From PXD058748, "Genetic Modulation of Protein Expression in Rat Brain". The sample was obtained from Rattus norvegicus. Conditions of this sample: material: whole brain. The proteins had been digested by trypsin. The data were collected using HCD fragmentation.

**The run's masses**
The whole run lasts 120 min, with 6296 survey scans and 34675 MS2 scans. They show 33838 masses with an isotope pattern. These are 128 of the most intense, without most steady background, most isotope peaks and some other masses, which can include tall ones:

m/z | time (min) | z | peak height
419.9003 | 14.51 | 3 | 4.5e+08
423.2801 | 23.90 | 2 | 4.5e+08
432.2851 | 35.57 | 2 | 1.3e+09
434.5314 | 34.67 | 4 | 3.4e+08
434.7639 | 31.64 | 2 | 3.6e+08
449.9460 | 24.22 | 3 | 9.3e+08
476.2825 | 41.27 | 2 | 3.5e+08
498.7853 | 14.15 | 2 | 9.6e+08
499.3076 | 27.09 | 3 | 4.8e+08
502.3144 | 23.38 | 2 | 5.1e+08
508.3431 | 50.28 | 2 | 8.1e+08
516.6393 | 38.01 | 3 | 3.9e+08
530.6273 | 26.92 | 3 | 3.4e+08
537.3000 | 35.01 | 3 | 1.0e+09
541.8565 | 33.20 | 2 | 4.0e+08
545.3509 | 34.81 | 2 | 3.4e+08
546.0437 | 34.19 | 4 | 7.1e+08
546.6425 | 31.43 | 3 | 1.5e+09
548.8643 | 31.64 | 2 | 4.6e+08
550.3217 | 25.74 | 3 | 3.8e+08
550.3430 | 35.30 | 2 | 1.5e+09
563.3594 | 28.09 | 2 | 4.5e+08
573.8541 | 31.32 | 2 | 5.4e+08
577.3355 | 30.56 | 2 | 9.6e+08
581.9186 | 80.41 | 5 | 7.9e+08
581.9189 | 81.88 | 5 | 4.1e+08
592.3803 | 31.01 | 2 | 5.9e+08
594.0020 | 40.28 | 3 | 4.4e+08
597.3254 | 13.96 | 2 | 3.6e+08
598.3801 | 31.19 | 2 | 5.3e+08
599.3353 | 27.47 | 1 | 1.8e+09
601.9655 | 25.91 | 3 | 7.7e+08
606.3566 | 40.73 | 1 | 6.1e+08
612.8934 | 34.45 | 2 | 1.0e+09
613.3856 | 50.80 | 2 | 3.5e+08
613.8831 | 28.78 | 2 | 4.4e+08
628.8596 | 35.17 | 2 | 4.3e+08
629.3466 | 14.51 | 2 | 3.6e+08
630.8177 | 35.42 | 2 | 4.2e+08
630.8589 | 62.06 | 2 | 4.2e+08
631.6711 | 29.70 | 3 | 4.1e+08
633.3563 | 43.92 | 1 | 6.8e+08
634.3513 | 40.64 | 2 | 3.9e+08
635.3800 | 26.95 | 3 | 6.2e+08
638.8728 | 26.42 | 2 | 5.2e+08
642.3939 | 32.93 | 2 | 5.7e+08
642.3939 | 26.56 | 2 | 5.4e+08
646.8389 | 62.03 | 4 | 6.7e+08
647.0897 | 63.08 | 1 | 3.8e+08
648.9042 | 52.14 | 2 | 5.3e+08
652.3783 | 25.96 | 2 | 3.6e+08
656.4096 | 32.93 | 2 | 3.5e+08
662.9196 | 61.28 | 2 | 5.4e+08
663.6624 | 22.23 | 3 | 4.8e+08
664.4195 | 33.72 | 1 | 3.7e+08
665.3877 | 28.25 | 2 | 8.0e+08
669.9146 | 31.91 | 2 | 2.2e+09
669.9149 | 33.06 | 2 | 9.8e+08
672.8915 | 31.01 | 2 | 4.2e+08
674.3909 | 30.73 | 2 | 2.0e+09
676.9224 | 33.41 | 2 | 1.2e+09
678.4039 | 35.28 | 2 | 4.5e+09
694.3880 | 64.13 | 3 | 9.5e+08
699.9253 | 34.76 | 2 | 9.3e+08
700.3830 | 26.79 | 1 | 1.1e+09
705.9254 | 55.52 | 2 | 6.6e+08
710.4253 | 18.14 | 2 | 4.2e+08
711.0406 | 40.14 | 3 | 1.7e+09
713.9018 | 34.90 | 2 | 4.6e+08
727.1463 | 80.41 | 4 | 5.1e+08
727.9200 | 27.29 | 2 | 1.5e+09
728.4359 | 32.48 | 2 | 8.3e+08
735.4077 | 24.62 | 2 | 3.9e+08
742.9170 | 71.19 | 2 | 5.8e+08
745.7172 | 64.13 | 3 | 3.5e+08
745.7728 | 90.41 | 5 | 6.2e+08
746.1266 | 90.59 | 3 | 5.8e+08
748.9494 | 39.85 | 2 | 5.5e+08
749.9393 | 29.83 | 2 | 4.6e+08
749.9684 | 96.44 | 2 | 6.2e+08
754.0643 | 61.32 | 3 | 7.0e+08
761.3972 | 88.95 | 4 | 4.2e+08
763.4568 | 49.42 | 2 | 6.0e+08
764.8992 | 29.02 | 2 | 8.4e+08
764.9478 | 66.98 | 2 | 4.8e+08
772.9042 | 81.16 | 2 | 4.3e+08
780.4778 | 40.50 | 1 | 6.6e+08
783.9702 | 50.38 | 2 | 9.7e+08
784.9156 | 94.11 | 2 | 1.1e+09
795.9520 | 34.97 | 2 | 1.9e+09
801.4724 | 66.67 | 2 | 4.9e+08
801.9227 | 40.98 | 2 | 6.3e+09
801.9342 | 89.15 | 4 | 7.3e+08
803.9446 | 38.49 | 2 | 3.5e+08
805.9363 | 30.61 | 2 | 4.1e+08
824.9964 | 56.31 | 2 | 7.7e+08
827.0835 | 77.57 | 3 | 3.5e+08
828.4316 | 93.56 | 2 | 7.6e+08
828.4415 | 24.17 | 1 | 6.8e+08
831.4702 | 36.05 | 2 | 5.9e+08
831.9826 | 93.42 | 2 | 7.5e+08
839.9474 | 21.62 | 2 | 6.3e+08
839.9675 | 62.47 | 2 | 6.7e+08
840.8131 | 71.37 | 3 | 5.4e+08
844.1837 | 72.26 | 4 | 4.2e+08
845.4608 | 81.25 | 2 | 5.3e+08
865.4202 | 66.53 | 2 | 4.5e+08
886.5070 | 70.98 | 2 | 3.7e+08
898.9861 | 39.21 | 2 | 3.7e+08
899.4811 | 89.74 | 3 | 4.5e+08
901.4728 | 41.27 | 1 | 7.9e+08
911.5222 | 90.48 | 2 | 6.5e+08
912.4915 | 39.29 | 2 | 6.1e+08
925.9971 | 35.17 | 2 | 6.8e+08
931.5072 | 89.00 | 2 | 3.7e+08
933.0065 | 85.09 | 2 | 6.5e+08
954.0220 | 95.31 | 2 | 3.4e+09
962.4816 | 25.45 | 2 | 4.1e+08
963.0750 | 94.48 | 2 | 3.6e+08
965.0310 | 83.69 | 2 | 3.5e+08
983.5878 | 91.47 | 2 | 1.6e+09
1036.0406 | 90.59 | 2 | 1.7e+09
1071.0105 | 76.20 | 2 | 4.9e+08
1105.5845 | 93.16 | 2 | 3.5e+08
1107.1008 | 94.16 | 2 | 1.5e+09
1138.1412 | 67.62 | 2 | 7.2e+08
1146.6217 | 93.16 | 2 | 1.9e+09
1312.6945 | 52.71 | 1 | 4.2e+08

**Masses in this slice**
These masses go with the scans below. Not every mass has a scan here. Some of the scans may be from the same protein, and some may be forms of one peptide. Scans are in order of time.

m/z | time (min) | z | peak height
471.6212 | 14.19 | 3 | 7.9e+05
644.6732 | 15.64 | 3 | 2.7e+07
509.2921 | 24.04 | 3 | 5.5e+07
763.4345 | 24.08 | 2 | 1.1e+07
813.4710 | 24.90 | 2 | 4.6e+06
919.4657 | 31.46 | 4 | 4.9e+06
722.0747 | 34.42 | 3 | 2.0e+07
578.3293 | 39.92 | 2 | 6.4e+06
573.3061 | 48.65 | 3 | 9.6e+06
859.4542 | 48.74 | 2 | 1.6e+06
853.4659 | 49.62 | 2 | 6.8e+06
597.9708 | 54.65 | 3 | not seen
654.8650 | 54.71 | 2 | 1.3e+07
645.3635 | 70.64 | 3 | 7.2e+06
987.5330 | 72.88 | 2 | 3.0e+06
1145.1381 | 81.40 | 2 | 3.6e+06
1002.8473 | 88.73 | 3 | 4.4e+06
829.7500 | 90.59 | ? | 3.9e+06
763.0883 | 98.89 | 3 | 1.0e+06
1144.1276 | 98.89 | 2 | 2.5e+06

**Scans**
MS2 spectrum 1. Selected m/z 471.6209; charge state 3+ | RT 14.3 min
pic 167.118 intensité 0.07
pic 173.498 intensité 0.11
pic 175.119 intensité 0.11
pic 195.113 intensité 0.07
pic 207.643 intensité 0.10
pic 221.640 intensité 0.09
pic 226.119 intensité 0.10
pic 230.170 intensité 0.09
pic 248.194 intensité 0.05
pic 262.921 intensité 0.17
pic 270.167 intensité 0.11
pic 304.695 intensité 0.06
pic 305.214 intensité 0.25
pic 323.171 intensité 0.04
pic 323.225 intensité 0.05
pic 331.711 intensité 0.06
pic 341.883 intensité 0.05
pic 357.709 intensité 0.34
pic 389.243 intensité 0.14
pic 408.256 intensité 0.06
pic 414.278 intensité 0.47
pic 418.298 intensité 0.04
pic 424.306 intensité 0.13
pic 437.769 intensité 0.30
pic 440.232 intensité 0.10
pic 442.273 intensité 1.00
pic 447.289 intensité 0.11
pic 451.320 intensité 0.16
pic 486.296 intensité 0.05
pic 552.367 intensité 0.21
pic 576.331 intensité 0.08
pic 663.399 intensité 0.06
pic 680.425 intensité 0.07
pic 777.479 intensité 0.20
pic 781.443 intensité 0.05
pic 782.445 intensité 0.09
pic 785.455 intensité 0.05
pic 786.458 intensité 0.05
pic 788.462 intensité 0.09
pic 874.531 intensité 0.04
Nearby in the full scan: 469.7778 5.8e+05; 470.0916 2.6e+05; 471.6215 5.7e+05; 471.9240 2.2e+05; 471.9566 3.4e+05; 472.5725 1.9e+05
Fragment annotation: 167.12 is int(PP-28) | 195.11 is int(PP) | 221.64 is b1^2 | 226.12 is int(PQ) | 270.17 is b2^2 | 305.21 is tag ion | 323.17 is int(PPQ) | 331.71 is y3-18^2 | 389.24 is y4^2 | 414.28 is a1 | 437.77 is y5^2 | 442.27 is b1 | 451.32 is y1 | 486.30 is y6^2 | 552.37 is y2 | 663.40 is y3-17 | 680.43 is y3 | 777.48 is y4 | 874.53 is y5
Likeliest peptide: [TMTpro]-HPPPQTK[TMTpro], 0.99
Protein: DIS3-like exonuclease 2 (Dis3l2, A0A0G2K6W6)

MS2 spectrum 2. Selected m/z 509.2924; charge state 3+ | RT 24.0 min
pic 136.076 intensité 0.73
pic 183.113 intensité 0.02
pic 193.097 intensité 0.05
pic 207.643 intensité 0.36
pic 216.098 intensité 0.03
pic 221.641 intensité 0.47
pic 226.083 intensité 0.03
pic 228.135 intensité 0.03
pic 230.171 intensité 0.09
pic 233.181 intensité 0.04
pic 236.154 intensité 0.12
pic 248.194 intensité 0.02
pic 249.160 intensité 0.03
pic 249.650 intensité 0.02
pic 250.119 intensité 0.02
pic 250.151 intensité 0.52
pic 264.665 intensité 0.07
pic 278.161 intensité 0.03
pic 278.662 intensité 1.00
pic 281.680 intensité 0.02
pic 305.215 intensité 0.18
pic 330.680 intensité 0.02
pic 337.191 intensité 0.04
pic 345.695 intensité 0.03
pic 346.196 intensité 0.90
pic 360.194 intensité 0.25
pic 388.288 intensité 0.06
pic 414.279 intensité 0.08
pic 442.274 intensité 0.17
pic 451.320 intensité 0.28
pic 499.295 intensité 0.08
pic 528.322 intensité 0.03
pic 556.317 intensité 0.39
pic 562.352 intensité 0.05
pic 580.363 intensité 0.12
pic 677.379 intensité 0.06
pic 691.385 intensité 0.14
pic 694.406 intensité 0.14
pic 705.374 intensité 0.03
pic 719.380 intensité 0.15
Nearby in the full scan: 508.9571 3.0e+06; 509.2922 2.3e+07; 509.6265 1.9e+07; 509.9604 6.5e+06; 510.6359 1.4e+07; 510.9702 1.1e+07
Fragment annotation: 136.08 is imm. Y | 221.64 is b1^2 | 228.14 is int(LN) | 250.15 is b2^2 | 278.66 is b3^2 | 281.68 is y2-18^2 | 305.22 is tag ion | 360.19 is b4^2 | 414.28 is a1 | 442.27 is b1 | 451.32 is y1 | 499.30 is b2 | 528.32 is a3 | 556.32 is b3 | 562.35 is y2-18 | 580.36 is y2 | 677.38 is y3-17 | 691.39 is a4 | 694.41 is y3 | 719.38 is b4
Likeliest peptide: [TMTpro]-HGGYLNEK[TMTpro], 0.99
Protein: SPARC-like protein 1 (Sparcl1, P24054)

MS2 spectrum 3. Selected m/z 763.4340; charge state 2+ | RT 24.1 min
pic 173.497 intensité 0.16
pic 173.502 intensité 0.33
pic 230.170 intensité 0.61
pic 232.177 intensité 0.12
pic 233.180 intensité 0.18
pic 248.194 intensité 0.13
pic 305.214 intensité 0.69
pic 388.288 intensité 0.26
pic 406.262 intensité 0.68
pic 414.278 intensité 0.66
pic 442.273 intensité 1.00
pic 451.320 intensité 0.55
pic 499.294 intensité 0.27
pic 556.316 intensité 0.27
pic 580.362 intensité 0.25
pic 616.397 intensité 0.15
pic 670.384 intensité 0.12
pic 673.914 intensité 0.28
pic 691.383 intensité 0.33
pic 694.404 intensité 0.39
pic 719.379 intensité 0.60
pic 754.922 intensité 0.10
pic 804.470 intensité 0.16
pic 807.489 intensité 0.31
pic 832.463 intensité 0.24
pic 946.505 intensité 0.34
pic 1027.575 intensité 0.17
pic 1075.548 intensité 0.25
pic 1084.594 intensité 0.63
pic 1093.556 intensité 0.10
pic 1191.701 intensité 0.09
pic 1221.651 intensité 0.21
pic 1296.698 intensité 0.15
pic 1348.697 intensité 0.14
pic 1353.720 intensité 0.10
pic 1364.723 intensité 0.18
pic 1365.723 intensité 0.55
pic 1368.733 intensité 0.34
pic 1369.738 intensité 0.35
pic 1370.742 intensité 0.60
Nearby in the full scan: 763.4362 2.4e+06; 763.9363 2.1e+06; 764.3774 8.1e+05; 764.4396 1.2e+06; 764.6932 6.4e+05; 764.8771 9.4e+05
The same neutral mass as scan 2, at another charge and at about the same time. The peaks in common include scan 2's b1, b2, b3, b4, y1, y2 and y3.
Fragment annotation: 305.21 is tag ion | 414.28 is a1 | 442.27 is b1 | 451.32 is y1 | 499.29 is b2 | 556.32 is b3 | 580.36 is y2 | 691.38 is a4 | 694.40 is y3 | 719.38 is b4 | 754.92 is precursor-17^2 | 804.47 is a5 | 807.49 is y4 | 832.46 is b5 | 946.51 is b6 | 1027.58 is y6 | 1075.55 is b7 | 1084.59 is y7
Likeliest peptide: [TMTpro]-HGGYLNEK[TMTpro], 0.99
Protein: SPARC-like protein 1 (Sparcl1, P24054)

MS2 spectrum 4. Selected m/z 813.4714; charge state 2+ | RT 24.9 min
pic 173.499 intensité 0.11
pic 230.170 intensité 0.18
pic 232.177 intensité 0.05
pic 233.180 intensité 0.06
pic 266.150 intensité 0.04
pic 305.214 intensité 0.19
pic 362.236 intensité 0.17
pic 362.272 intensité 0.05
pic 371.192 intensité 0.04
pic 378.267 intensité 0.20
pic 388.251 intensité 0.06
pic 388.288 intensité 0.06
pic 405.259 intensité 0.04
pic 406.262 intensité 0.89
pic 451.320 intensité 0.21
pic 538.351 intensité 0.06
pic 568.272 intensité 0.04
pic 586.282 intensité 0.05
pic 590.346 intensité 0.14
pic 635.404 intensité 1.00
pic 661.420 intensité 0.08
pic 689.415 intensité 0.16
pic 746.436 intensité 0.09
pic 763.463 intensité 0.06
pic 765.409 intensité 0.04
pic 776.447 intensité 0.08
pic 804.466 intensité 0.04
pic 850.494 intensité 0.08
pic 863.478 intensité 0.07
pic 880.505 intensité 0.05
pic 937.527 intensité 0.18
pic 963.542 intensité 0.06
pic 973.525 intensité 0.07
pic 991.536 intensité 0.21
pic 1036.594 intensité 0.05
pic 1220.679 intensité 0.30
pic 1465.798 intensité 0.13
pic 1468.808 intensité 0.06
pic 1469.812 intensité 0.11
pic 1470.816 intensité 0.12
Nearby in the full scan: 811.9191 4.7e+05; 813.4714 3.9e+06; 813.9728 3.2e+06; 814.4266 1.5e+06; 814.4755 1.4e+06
Fragment annotation: 305.21 is tag ion | 371.19 is int(PSVS) | 378.27 is a1 | 406.26 is b1 | 451.32 is y1 | 538.35 is y2 | 586.28 is int(PSVSSQ) | 590.35 is b3 | 635.40 is y3 | 661.42 is a4 | 689.42 is b4 | 746.44 is y4-17 | 763.46 is y4 | 776.45 is b5 | 804.47 is precursor-18^2 | 850.49 is y5 | 863.48 is b6 | 937.53 is y6 | 963.54 is a7 | 973.53 is b7-18 | 991.54 is b7 | 1036.59 is y7 | 1220.68 is y9
Likeliest peptide: [TMTpro]-TPSVSSQPSK[TMTpro], 0.99
Protein: Similar to CG31653-PA, isoform CRA_a (Bltp3b, A6IFS5)

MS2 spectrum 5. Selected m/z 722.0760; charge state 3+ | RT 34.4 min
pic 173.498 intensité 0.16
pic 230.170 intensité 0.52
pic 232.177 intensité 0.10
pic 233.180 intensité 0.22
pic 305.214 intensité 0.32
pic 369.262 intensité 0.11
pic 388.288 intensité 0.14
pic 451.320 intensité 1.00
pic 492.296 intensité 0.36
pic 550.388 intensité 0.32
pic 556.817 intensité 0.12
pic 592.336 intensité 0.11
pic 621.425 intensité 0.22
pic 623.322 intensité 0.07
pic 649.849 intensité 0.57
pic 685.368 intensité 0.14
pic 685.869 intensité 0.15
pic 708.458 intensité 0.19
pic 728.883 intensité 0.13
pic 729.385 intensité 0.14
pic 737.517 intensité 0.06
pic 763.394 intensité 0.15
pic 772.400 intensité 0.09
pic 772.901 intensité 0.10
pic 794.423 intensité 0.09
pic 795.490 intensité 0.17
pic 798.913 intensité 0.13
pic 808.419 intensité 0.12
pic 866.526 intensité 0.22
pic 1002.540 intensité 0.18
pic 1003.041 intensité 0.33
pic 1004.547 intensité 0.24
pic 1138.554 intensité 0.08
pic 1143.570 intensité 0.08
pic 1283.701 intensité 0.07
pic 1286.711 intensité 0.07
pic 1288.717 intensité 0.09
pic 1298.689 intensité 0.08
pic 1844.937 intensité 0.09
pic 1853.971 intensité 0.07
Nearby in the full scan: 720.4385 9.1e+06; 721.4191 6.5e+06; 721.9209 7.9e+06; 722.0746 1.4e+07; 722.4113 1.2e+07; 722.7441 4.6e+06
Fragment annotation: 305.21 is tag ion | 369.26 is b1^2 | 451.32 is y1 | 492.30 is b3^2 | 550.39 is y2 | 556.82 is b4^2 | 592.34 is b5^2 | 621.43 is y3 | 649.85 is b6^2 | 685.37 is b7^2 | 685.87 is b7^2 isotope | 708.46 is y4 | 728.88 is b8^2 | 729.39 is b8^2 isotope | 737.52 is b1 | 763.39 is b9-18^2 | 772.40 is b9^2 | 772.90 is b9^2 isotope | 795.49 is y5 | 798.91 is b10-18^2 | 866.53 is y6 | 1298.69 is b6
Likeliest peptide: [TMTpro]-K[TMTpro]MDEADASSAVK[TMTpro], 0.99
Protein: TAR DNA-binding protein 43 (Tardbp, A0A8I6GLU8)

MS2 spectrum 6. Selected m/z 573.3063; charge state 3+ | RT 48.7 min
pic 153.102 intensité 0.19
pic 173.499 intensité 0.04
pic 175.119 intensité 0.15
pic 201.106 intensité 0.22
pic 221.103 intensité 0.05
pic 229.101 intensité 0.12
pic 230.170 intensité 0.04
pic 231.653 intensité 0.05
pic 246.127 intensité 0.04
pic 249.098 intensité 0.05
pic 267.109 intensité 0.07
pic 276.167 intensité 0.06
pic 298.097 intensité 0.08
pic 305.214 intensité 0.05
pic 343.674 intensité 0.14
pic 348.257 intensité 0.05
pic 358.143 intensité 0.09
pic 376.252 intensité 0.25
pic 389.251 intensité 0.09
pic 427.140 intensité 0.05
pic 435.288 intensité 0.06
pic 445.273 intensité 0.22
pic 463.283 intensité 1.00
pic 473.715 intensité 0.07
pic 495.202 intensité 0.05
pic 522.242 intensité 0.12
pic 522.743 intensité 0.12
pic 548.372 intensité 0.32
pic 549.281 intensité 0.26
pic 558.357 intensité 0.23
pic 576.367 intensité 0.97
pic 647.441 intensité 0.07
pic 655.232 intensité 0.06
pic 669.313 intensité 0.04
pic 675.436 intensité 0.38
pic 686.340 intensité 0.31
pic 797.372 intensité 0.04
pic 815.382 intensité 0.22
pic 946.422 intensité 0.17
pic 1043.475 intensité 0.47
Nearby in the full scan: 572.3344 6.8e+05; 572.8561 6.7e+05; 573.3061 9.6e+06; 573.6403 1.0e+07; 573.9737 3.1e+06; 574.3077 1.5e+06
Fragment annotation: 175.12 is y1 | 201.11 is int(PM-28) | 229.10 is int(PM) | 249.10 is int(EH-18) | 267.11 is int(EH) | 276.17 is y2 | 298.10 is int(HC[Carbamidomethyl]) | 305.21 is tag ion | 343.67 is y5^2 | 348.26 is a1 | 358.14 is int(PME) | 376.25 is b1 | 389.25 is y3 | 427.14 is int(EHC[Carbamidomethyl]) | 435.29 is a2 | 445.27 is b2-18 | 463.28 is b2 | 473.72 is y7^2 | 495.20 is int(PMEH) | 522.24 is y8^2 | 522.74 is y8^2 isotope | 548.37 is a3 | 549.28 is y4 | 558.36 is b3-18 | 576.37 is b3 | 647.44 is a4 | 655.23 is int(PMEHC[Carbamidomethyl]) | 669.31 is y5-17 | 675.44 is b4 | 686.34 is y5 | 797.37 is y6-18 | 815.38 is y6 | 946.42 is y7 | 1043.48 is y8
Likeliest peptide: [TMTpro]-ASLVPMEHC[Carbamidomethyl]ITR, 0.99
Protein: SPARC-like protein 1 (Sparcl1, P24054)

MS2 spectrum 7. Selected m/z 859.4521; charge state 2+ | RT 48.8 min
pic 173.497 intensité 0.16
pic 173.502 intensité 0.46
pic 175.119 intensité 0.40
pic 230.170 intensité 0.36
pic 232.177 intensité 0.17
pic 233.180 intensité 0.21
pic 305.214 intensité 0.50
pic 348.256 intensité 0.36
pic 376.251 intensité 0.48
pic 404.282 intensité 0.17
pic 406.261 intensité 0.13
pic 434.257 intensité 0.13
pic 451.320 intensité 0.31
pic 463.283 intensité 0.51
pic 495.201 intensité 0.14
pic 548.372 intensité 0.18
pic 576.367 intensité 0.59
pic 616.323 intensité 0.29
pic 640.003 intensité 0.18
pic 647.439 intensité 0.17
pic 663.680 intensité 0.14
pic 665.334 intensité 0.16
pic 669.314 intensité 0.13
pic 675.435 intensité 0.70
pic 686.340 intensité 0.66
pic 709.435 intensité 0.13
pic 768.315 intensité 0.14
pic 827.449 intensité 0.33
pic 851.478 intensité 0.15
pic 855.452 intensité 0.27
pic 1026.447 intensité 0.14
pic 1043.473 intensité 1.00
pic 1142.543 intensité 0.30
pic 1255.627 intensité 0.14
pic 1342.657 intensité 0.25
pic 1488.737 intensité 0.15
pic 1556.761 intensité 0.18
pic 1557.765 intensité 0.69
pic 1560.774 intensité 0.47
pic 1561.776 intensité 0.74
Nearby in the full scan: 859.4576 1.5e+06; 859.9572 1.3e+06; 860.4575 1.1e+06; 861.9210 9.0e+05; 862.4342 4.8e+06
Same neutral mass as scan 6, in a different charge state and at about the same time. Shared peaks include that scan's b1, b2, b3, b4, y1, y5 and y8.
Fragment annotation: 175.12 is y1 | 305.21 is tag ion | 348.26 is a1 | 376.25 is b1 | 463.28 is b2 | 495.20 is int(PMEH) | 548.37 is a3 | 576.37 is b3 | 647.44 is a4 | 665.33 is b9^2 | 669.31 is y5-17 | 675.44 is b4 | 686.34 is y5 | 768.32 is int(PMEHC[Carbamidomethyl]I) | 1026.45 is y8-17 | 1043.47 is y8 | 1142.54 is y9 | 1255.63 is y10 | 1342.66 is y11
Likeliest peptide: [TMTpro]-ASLVPMEHC[Carbamidomethyl]ITR, 0.99
Protein: SPARC-like protein 1 (Sparcl1, P24054)

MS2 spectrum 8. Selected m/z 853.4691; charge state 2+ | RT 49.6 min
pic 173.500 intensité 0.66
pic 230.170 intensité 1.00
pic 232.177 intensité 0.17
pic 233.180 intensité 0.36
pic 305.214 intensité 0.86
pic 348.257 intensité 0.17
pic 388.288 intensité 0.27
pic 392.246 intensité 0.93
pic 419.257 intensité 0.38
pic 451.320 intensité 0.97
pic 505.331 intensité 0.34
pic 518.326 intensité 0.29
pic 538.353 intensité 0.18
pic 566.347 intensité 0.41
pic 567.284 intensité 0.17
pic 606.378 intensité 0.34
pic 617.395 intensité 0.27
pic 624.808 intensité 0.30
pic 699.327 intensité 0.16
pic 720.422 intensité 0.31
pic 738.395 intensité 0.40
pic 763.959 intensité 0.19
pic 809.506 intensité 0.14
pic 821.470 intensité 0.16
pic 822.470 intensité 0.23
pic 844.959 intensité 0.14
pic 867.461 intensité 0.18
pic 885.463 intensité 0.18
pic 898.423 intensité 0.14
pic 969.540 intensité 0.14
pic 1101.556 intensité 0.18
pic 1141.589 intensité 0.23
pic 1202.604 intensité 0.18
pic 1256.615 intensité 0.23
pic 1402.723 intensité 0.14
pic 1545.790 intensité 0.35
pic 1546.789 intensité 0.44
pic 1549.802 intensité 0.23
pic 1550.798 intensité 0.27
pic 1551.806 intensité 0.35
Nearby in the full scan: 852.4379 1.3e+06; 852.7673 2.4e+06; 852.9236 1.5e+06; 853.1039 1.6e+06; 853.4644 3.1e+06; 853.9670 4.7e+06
Fragment annotation: 305.21 is tag ion | 392.25 is b1 | 451.32 is y1 | 505.33 is b2 | 566.35 is y2 | 606.38 is b3 | 720.42 is b4 | 738.40 is y4 | 821.47 is b5 | 844.96 is precursor-17^2 | 867.46 is y5-18 | 885.46 is y5
Likeliest peptide: [TMTpro]-SLTNTFGDDK[TMTpro], 0.99
Protein: DIS3-like exonuclease 2 (Dis3l2, A0A0G2K6W6)

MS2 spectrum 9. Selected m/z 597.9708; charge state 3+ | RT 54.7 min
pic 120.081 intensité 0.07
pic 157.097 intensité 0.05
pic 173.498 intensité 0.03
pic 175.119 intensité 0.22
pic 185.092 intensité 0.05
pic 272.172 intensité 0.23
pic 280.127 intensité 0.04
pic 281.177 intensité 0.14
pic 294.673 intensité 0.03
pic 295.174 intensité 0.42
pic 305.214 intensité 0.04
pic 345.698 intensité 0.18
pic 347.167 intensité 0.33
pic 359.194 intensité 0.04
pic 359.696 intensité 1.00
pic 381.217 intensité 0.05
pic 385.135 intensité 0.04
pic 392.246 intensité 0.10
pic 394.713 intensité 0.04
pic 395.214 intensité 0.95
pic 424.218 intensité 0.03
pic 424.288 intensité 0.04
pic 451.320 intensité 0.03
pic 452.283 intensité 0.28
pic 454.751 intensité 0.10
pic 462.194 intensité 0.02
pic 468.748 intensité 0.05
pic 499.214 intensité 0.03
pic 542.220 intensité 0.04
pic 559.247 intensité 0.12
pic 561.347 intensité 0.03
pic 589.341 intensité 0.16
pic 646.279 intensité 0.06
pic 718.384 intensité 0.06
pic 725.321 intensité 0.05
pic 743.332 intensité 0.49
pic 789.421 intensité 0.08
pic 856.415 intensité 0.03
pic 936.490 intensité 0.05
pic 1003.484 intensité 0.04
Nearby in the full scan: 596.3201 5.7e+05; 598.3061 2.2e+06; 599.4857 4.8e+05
Fragment annotation: 120.08 is imm. F | 157.10 is int(PS-28) | 175.12 is y1 | 185.09 is int(PS) | 280.13 is y5^2 | 295.17 is b2^2 | 305.21 is tag ion | 347.17 is y3 | 359.70 is b3^2 | 385.14 is int(PDGD) | 395.21 is b4^2 | 424.29 is a1 | 452.28 is b1 | 462.19 is y4 | 468.75 is b5^2 | 542.22 is y5-17 | 559.25 is y5 | 561.35 is a2 | 589.34 is b2 | 646.28 is y6 | 718.38 is b3 | 725.32 is y7-18 | 743.33 is y7 | 789.42 is b4 | 856.42 is y8 | 936.49 is b5 | 1003.48 is y9
Likeliest peptide: [TMTpro]-FHEAFIPSPDGDR, 0.99
Protein: DIS3-like exonuclease 2 (Dis3l2, A0A0G2K6W6)

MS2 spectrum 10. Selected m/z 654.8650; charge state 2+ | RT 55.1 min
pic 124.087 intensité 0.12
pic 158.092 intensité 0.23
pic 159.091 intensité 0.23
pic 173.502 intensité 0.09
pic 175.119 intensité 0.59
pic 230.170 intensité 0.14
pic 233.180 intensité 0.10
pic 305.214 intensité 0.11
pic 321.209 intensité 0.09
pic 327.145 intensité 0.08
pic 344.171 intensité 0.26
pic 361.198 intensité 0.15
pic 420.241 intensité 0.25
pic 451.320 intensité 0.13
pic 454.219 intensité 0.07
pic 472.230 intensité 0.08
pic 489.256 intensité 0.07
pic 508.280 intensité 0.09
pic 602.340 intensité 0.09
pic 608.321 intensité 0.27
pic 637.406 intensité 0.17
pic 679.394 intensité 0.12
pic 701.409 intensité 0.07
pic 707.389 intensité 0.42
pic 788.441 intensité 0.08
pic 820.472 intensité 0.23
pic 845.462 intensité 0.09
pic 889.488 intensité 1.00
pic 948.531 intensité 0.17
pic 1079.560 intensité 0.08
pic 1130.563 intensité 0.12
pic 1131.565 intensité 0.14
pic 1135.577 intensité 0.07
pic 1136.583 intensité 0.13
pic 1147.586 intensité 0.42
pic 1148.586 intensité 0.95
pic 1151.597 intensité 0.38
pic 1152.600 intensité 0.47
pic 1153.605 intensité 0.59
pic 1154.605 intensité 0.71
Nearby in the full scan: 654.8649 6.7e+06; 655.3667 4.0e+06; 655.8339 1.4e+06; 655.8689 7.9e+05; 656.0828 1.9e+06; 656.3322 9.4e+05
Fragment annotation: 158.09 is y1-17 | 159.09 is imm. W | 175.12 is y1 | 305.21 is tag ion | 344.17 is y2-17 | 361.20 is y2 | 420.24 is b1 | 472.23 is y3-17 | 489.26 is y3 | 602.34 is y4 | 608.32 is b3 | 679.39 is a4 | 701.41 is y5 | 707.39 is b4 | 788.44 is y6 | 820.47 is b5 | 889.49 is y7 | 948.53 is b6
Likeliest peptide: [TMTpro]-DTSVLQWR, 0.99
Protein: EMAP like 2 (Eml2, A0A8L2QPN8)

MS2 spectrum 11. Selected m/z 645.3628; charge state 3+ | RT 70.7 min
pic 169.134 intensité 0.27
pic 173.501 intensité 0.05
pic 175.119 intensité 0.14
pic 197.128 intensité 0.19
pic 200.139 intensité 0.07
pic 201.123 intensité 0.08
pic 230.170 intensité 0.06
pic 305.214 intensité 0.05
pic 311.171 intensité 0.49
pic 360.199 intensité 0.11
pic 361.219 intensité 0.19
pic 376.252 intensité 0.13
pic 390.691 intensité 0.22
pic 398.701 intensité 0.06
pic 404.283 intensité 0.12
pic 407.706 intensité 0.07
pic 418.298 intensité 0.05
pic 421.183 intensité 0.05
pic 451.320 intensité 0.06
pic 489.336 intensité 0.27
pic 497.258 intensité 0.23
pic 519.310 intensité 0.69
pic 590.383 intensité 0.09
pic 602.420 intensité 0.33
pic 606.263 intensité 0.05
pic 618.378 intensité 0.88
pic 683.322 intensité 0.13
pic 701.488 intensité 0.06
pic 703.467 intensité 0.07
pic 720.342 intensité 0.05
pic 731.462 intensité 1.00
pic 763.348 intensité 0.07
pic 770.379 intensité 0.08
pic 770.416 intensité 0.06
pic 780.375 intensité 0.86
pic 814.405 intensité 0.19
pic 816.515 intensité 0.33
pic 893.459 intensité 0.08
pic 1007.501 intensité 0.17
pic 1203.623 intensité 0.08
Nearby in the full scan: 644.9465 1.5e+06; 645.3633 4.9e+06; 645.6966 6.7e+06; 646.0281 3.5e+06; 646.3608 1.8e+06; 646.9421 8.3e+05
Fragment annotation: 169.13 is int(PV-28) | 175.12 is y1 | 197.13 is int(PV) | 305.21 is tag ion | 311.17 is int(PVN) | 360.20 is y3 | 390.69 is y7^2 | 404.28 is b1 | 421.18 is int(PGEH) | 497.26 is y4 | 519.31 is b2 | 590.38 is a3 | 606.26 is int(PGEHGQ) | 618.38 is b3 | 683.32 is y6 | 703.47 is a4 | 731.46 is b4 | 763.35 is y7-17 | 780.38 is y7 | 893.46 is y8 | 1007.50 is y9 | 1203.62 is y11
Likeliest peptide: [TMTpro]-VDVLPVNLPGEHGQR, 0.99
Protein: Fibronectin (Fn1, P04937)

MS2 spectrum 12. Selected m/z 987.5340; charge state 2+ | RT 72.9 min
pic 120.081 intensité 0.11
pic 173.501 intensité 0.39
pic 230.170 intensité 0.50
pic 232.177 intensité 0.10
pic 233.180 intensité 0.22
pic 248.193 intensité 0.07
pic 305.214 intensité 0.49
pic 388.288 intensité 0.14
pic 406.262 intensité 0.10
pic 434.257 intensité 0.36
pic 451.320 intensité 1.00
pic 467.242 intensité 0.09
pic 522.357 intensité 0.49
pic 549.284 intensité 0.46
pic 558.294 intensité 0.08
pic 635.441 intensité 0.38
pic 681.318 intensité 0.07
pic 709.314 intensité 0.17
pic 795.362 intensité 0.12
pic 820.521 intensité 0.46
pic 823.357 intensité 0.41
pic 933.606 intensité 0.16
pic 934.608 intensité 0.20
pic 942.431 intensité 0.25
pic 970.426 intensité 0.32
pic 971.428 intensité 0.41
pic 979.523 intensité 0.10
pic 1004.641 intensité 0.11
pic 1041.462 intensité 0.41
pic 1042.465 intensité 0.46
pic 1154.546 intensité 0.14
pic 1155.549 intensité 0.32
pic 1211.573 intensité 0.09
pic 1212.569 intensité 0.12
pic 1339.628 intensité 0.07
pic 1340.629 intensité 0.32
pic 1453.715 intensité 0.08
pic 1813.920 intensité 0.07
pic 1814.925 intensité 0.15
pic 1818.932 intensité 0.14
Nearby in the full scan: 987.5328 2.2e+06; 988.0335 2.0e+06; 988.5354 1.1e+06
Fragment annotation: 120.08 is imm. F | 305.21 is tag ion | 406.26 is a1 | 434.26 is b1 | 451.32 is y1 | 522.36 is y2 | 549.28 is b2 | 635.44 is y3 | 681.32 is a3 | 709.31 is b3 | 795.36 is a4 | 820.52 is y5 | 823.36 is b4 | 933.61 is y6 | 942.43 is a5 | 970.43 is b5 | 1004.64 is y7 | 1041.46 is b6 | 1042.47 is b6 isotope | 1154.55 is b7 | 1211.57 is b8 | 1212.57 is b8 isotope | 1339.63 is b9
Likeliest peptide: [TMTpro]-EDC[Carbamidomethyl]NFALGQLAK[TMTpro], 0.99
Protein: DIS3-like exonuclease 2 (Dis3l2, A0A0G2K6W6)

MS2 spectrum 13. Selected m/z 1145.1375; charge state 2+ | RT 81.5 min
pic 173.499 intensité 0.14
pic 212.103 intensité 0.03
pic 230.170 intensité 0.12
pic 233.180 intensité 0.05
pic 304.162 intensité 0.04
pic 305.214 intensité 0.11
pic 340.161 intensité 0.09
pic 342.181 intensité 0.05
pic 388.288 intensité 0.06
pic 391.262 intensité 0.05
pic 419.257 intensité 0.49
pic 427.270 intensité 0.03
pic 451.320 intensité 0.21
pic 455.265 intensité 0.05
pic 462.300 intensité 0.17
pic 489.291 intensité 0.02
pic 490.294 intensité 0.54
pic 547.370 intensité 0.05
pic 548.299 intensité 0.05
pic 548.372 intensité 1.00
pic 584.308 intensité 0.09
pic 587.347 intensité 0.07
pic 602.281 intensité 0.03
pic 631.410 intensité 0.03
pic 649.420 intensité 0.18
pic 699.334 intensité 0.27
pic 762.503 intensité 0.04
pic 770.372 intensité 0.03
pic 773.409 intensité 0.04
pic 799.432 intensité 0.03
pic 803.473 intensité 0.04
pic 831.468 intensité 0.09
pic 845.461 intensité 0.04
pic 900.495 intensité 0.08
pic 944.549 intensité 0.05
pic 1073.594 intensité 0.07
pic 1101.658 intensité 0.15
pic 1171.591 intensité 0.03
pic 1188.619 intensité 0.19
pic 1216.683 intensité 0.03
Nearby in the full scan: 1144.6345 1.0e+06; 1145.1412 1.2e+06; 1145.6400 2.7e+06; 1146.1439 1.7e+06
Fragment annotation: 212.10 is int(PN) | 305.21 is tag ion | 340.16 is int(PNQ) | 342.18 is int(PPF) | 391.26 is a1 | 419.26 is b1 | 451.32 is y1 | 455.27 is int(PPFL) | 462.30 is a2 | 490.29 is b2 | 548.37 is y2 | 584.31 is int(PPFLE) | 587.35 is b3 | 602.28 is int(PFLED) | 631.41 is y3-18 | 649.42 is y3 | 699.33 is int(PPFLED) | 762.50 is y4 | 803.47 is a5 | 831.47 is b5 | 900.50 is y13^2 | 944.55 is b6 | 1073.59 is b7 | 1101.66 is y7 | 1171.59 is b8-17 | 1188.62 is b8 | 1216.68 is y8
Likeliest peptide: [TMTpro]-NAPPFLEDPNQLTPK[TMTpro], 0.99
Protein: Translocase of inner mitochondrial membrane 17b (Timm17b, A0A8J8XD91)

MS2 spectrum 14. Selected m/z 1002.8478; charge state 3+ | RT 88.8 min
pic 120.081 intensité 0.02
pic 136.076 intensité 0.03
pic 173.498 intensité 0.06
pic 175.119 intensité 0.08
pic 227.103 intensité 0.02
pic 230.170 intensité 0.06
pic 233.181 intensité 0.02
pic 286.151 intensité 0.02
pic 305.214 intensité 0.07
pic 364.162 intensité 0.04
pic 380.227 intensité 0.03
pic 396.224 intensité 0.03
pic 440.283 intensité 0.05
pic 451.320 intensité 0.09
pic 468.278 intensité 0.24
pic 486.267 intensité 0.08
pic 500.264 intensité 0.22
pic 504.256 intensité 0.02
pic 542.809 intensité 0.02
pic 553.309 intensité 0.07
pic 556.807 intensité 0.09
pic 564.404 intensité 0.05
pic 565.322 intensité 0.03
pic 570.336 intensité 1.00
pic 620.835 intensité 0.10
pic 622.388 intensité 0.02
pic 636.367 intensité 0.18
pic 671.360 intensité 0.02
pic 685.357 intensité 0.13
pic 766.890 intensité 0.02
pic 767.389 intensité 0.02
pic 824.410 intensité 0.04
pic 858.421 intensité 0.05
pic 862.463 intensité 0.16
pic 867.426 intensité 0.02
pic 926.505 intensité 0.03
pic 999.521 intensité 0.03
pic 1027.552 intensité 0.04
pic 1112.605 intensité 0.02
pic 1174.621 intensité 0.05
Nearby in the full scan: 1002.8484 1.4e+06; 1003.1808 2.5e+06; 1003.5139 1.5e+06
Fragment annotation: 120.08 is imm. F | 136.08 is imm. Y | 175.12 is y1 | 227.10 is int(PE) | 286.15 is y2-17 | 305.21 is tag ion | 364.16 is int(PEH) | 396.22 is int(PGLQ) | 440.28 is a1 | 468.28 is b1 | 500.26 is b6^2 | 553.31 is y5-17 | 556.81 is b7^2 | 570.34 is y5 | 620.84 is b8^2 | 636.37 is b3 | 685.36 is y6 | 766.89 is b10^2 | 767.39 is b10^2 isotope | 858.42 is b12-18^2 | 862.46 is b5 | 867.43 is b12^2 | 926.51 is y9 | 999.52 is b6 | 1027.55 is y10 | 1112.61 is b7 | 1174.62 is y11
Likeliest peptide: [TMTpro]-YPAPEHLQEYNSVFTGALDPGLQR, 0.99
Protein: WASH complex subunit 1 (Washc1, B2RYF7)

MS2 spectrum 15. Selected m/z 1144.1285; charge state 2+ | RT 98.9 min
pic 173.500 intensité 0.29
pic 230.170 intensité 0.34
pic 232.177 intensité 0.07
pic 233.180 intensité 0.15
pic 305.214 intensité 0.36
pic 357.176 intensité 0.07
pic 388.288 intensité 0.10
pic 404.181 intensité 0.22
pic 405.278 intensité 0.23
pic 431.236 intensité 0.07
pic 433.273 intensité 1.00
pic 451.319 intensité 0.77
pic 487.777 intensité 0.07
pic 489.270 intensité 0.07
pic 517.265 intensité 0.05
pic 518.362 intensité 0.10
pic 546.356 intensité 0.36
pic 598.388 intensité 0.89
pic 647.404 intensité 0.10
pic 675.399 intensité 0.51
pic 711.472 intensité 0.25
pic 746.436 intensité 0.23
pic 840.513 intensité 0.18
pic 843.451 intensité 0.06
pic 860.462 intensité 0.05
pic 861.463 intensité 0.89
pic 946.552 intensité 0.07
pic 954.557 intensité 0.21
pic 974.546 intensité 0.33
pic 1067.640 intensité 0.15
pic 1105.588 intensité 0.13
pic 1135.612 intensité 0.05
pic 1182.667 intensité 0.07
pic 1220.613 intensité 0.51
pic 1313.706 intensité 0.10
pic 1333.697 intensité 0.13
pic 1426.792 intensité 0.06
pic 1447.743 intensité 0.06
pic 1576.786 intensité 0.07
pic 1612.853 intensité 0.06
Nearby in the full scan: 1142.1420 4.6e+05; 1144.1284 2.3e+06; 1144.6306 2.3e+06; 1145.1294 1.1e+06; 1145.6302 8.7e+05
Fragment annotation: 305.21 is tag ion | 357.18 is int(INE) | 405.28 is a1 | 433.27 is b1 | 451.32 is y1 | 518.36 is a2 | 546.36 is b2 | 598.39 is y2 | 647.40 is a3 | 675.40 is b3 | 711.47 is y3 | 746.44 is b4 | 840.51 is y4 | 843.45 is b5-18 | 861.46 is b5 | 946.55 is a6 | 954.56 is y5 | 974.55 is b6 | 1067.64 is y6 | 1105.59 is b7 | 1135.61 is precursor-17^2 | 1182.67 is y7 | 1220.61 is b8 | 1313.71 is y8 | 1333.70 is b9 | 1426.79 is y9 | 1447.74 is b10 | 1576.79 is b11 | 1612.85 is y11
Likeliest peptide: [TMTpro]-QLEADIMDINEIFK[TMTpro], 0.99
Protein: Syntaxin-7 (Stx7, O70257)

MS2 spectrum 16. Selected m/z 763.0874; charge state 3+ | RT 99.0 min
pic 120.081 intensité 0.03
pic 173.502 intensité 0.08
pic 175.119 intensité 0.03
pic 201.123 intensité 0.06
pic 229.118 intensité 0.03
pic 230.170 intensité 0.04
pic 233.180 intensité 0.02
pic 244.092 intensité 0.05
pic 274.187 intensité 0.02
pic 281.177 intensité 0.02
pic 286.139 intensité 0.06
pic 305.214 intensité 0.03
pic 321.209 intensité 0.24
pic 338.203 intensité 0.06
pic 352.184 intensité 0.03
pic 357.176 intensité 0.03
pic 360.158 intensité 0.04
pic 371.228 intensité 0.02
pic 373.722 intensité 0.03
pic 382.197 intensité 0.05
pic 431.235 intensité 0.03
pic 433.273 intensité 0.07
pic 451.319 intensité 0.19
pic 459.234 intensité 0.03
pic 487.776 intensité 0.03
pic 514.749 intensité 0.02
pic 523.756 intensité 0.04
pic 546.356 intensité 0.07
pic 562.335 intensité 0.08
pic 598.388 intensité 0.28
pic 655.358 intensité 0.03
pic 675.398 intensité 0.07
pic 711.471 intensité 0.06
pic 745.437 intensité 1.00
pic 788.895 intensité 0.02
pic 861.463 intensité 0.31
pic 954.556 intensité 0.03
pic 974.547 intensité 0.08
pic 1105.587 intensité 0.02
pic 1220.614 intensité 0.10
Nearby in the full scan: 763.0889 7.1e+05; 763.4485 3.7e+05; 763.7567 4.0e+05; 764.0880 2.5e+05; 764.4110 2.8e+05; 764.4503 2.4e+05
Same neutral mass as scan 15, at another charge and at about the same time. The peaks in common include that scan's b5, b6, b7, b8, y1, y2, y3 and y5.
Fragment annotation: 120.08 is imm. F | 305.21 is tag ion | 357.18 is int(INE) | 360.16 is int(DIM) | 433.27 is b1 | 451.32 is y1 | 546.36 is b2 | 598.39 is y2 | 675.40 is b3 | 711.47 is y3 | 861.46 is b5 | 954.56 is y5 | 974.55 is b6 | 1105.59 is b7 | 1220.61 is b8
Likeliest peptide: [TMTpro]-QLEADIMDINEIFK[TMTpro], 0.99
Protein: Syntaxin-7 (Stx7, O70257)

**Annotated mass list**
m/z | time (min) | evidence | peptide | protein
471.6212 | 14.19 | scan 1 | [TMTpro]-HPPPQTK[TMTpro] | Dis3l2
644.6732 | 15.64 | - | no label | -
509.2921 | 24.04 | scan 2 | [TMTpro]-HGGYLNEK[TMTpro] | Sparcl1
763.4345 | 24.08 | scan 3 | [TMTpro]-HGGYLNEK[TMTpro] | Sparcl1
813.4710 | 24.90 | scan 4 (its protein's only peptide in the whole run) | [TMTpro]-TPSVSSQPSK[TMTpro] | Bltp3b (rests on one peptide)
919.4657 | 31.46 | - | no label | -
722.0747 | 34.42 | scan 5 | [TMTpro]-K[TMTpro]MDEADASSAVK[TMTpro] | Tardbp
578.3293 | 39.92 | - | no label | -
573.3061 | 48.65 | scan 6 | [TMTpro]-ASLVPMEHC[Carbamidomethyl]ITR | Sparcl1
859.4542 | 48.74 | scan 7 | [TMTpro]-ASLVPMEHC[Carbamidomethyl]ITR | Sparcl1
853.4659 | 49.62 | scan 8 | [TMTpro]-SLTNTFGDDK[TMTpro] | Dis3l2
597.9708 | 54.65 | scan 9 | [TMTpro]-FHEAFIPSPDGDR | Dis3l2
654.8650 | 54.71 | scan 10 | [TMTpro]-DTSVLQWR | Eml2
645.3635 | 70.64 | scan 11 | [TMTpro]-VDVLPVNLPGEHGQR | Fn1
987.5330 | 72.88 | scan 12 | [TMTpro]-EDC[Carbamidomethyl]NFALGQLAK[TMTpro] | Dis3l2
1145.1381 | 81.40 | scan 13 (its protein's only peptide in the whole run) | [TMTpro]-NAPPFLEDPNQLTPK[TMTpro] | Timm17b (rests on one peptide)
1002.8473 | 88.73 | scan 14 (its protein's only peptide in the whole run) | [TMTpro]-YPAPEHLQEYNSVFTGALDPGLQR | Washc1 (rests on one peptide)
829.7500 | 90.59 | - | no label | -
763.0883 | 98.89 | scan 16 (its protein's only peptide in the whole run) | [TMTpro]-QLEADIMDINEIFK[TMTpro] | Stx7 (rests on one peptide)
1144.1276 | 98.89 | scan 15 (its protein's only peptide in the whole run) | [TMTpro]-QLEADIMDINEIFK[TMTpro] | Stx7 (rests on one peptide)

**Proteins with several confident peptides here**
- Scans 1, 8, 9 and 12: 4 peptides of DIS3-like exonuclease 2 (Dis3l2, A0A0G2K6W6). These scans cover residues 80-92, 322-333, 622-628 and 655-664 of its 890 residues.
- Scans 2, 3, 6 and 7: 2 peptides of SPARC-like protein 1 (Sparcl1, P24054). These scans cover residues 515-522 and 588-599 of its 634 residues.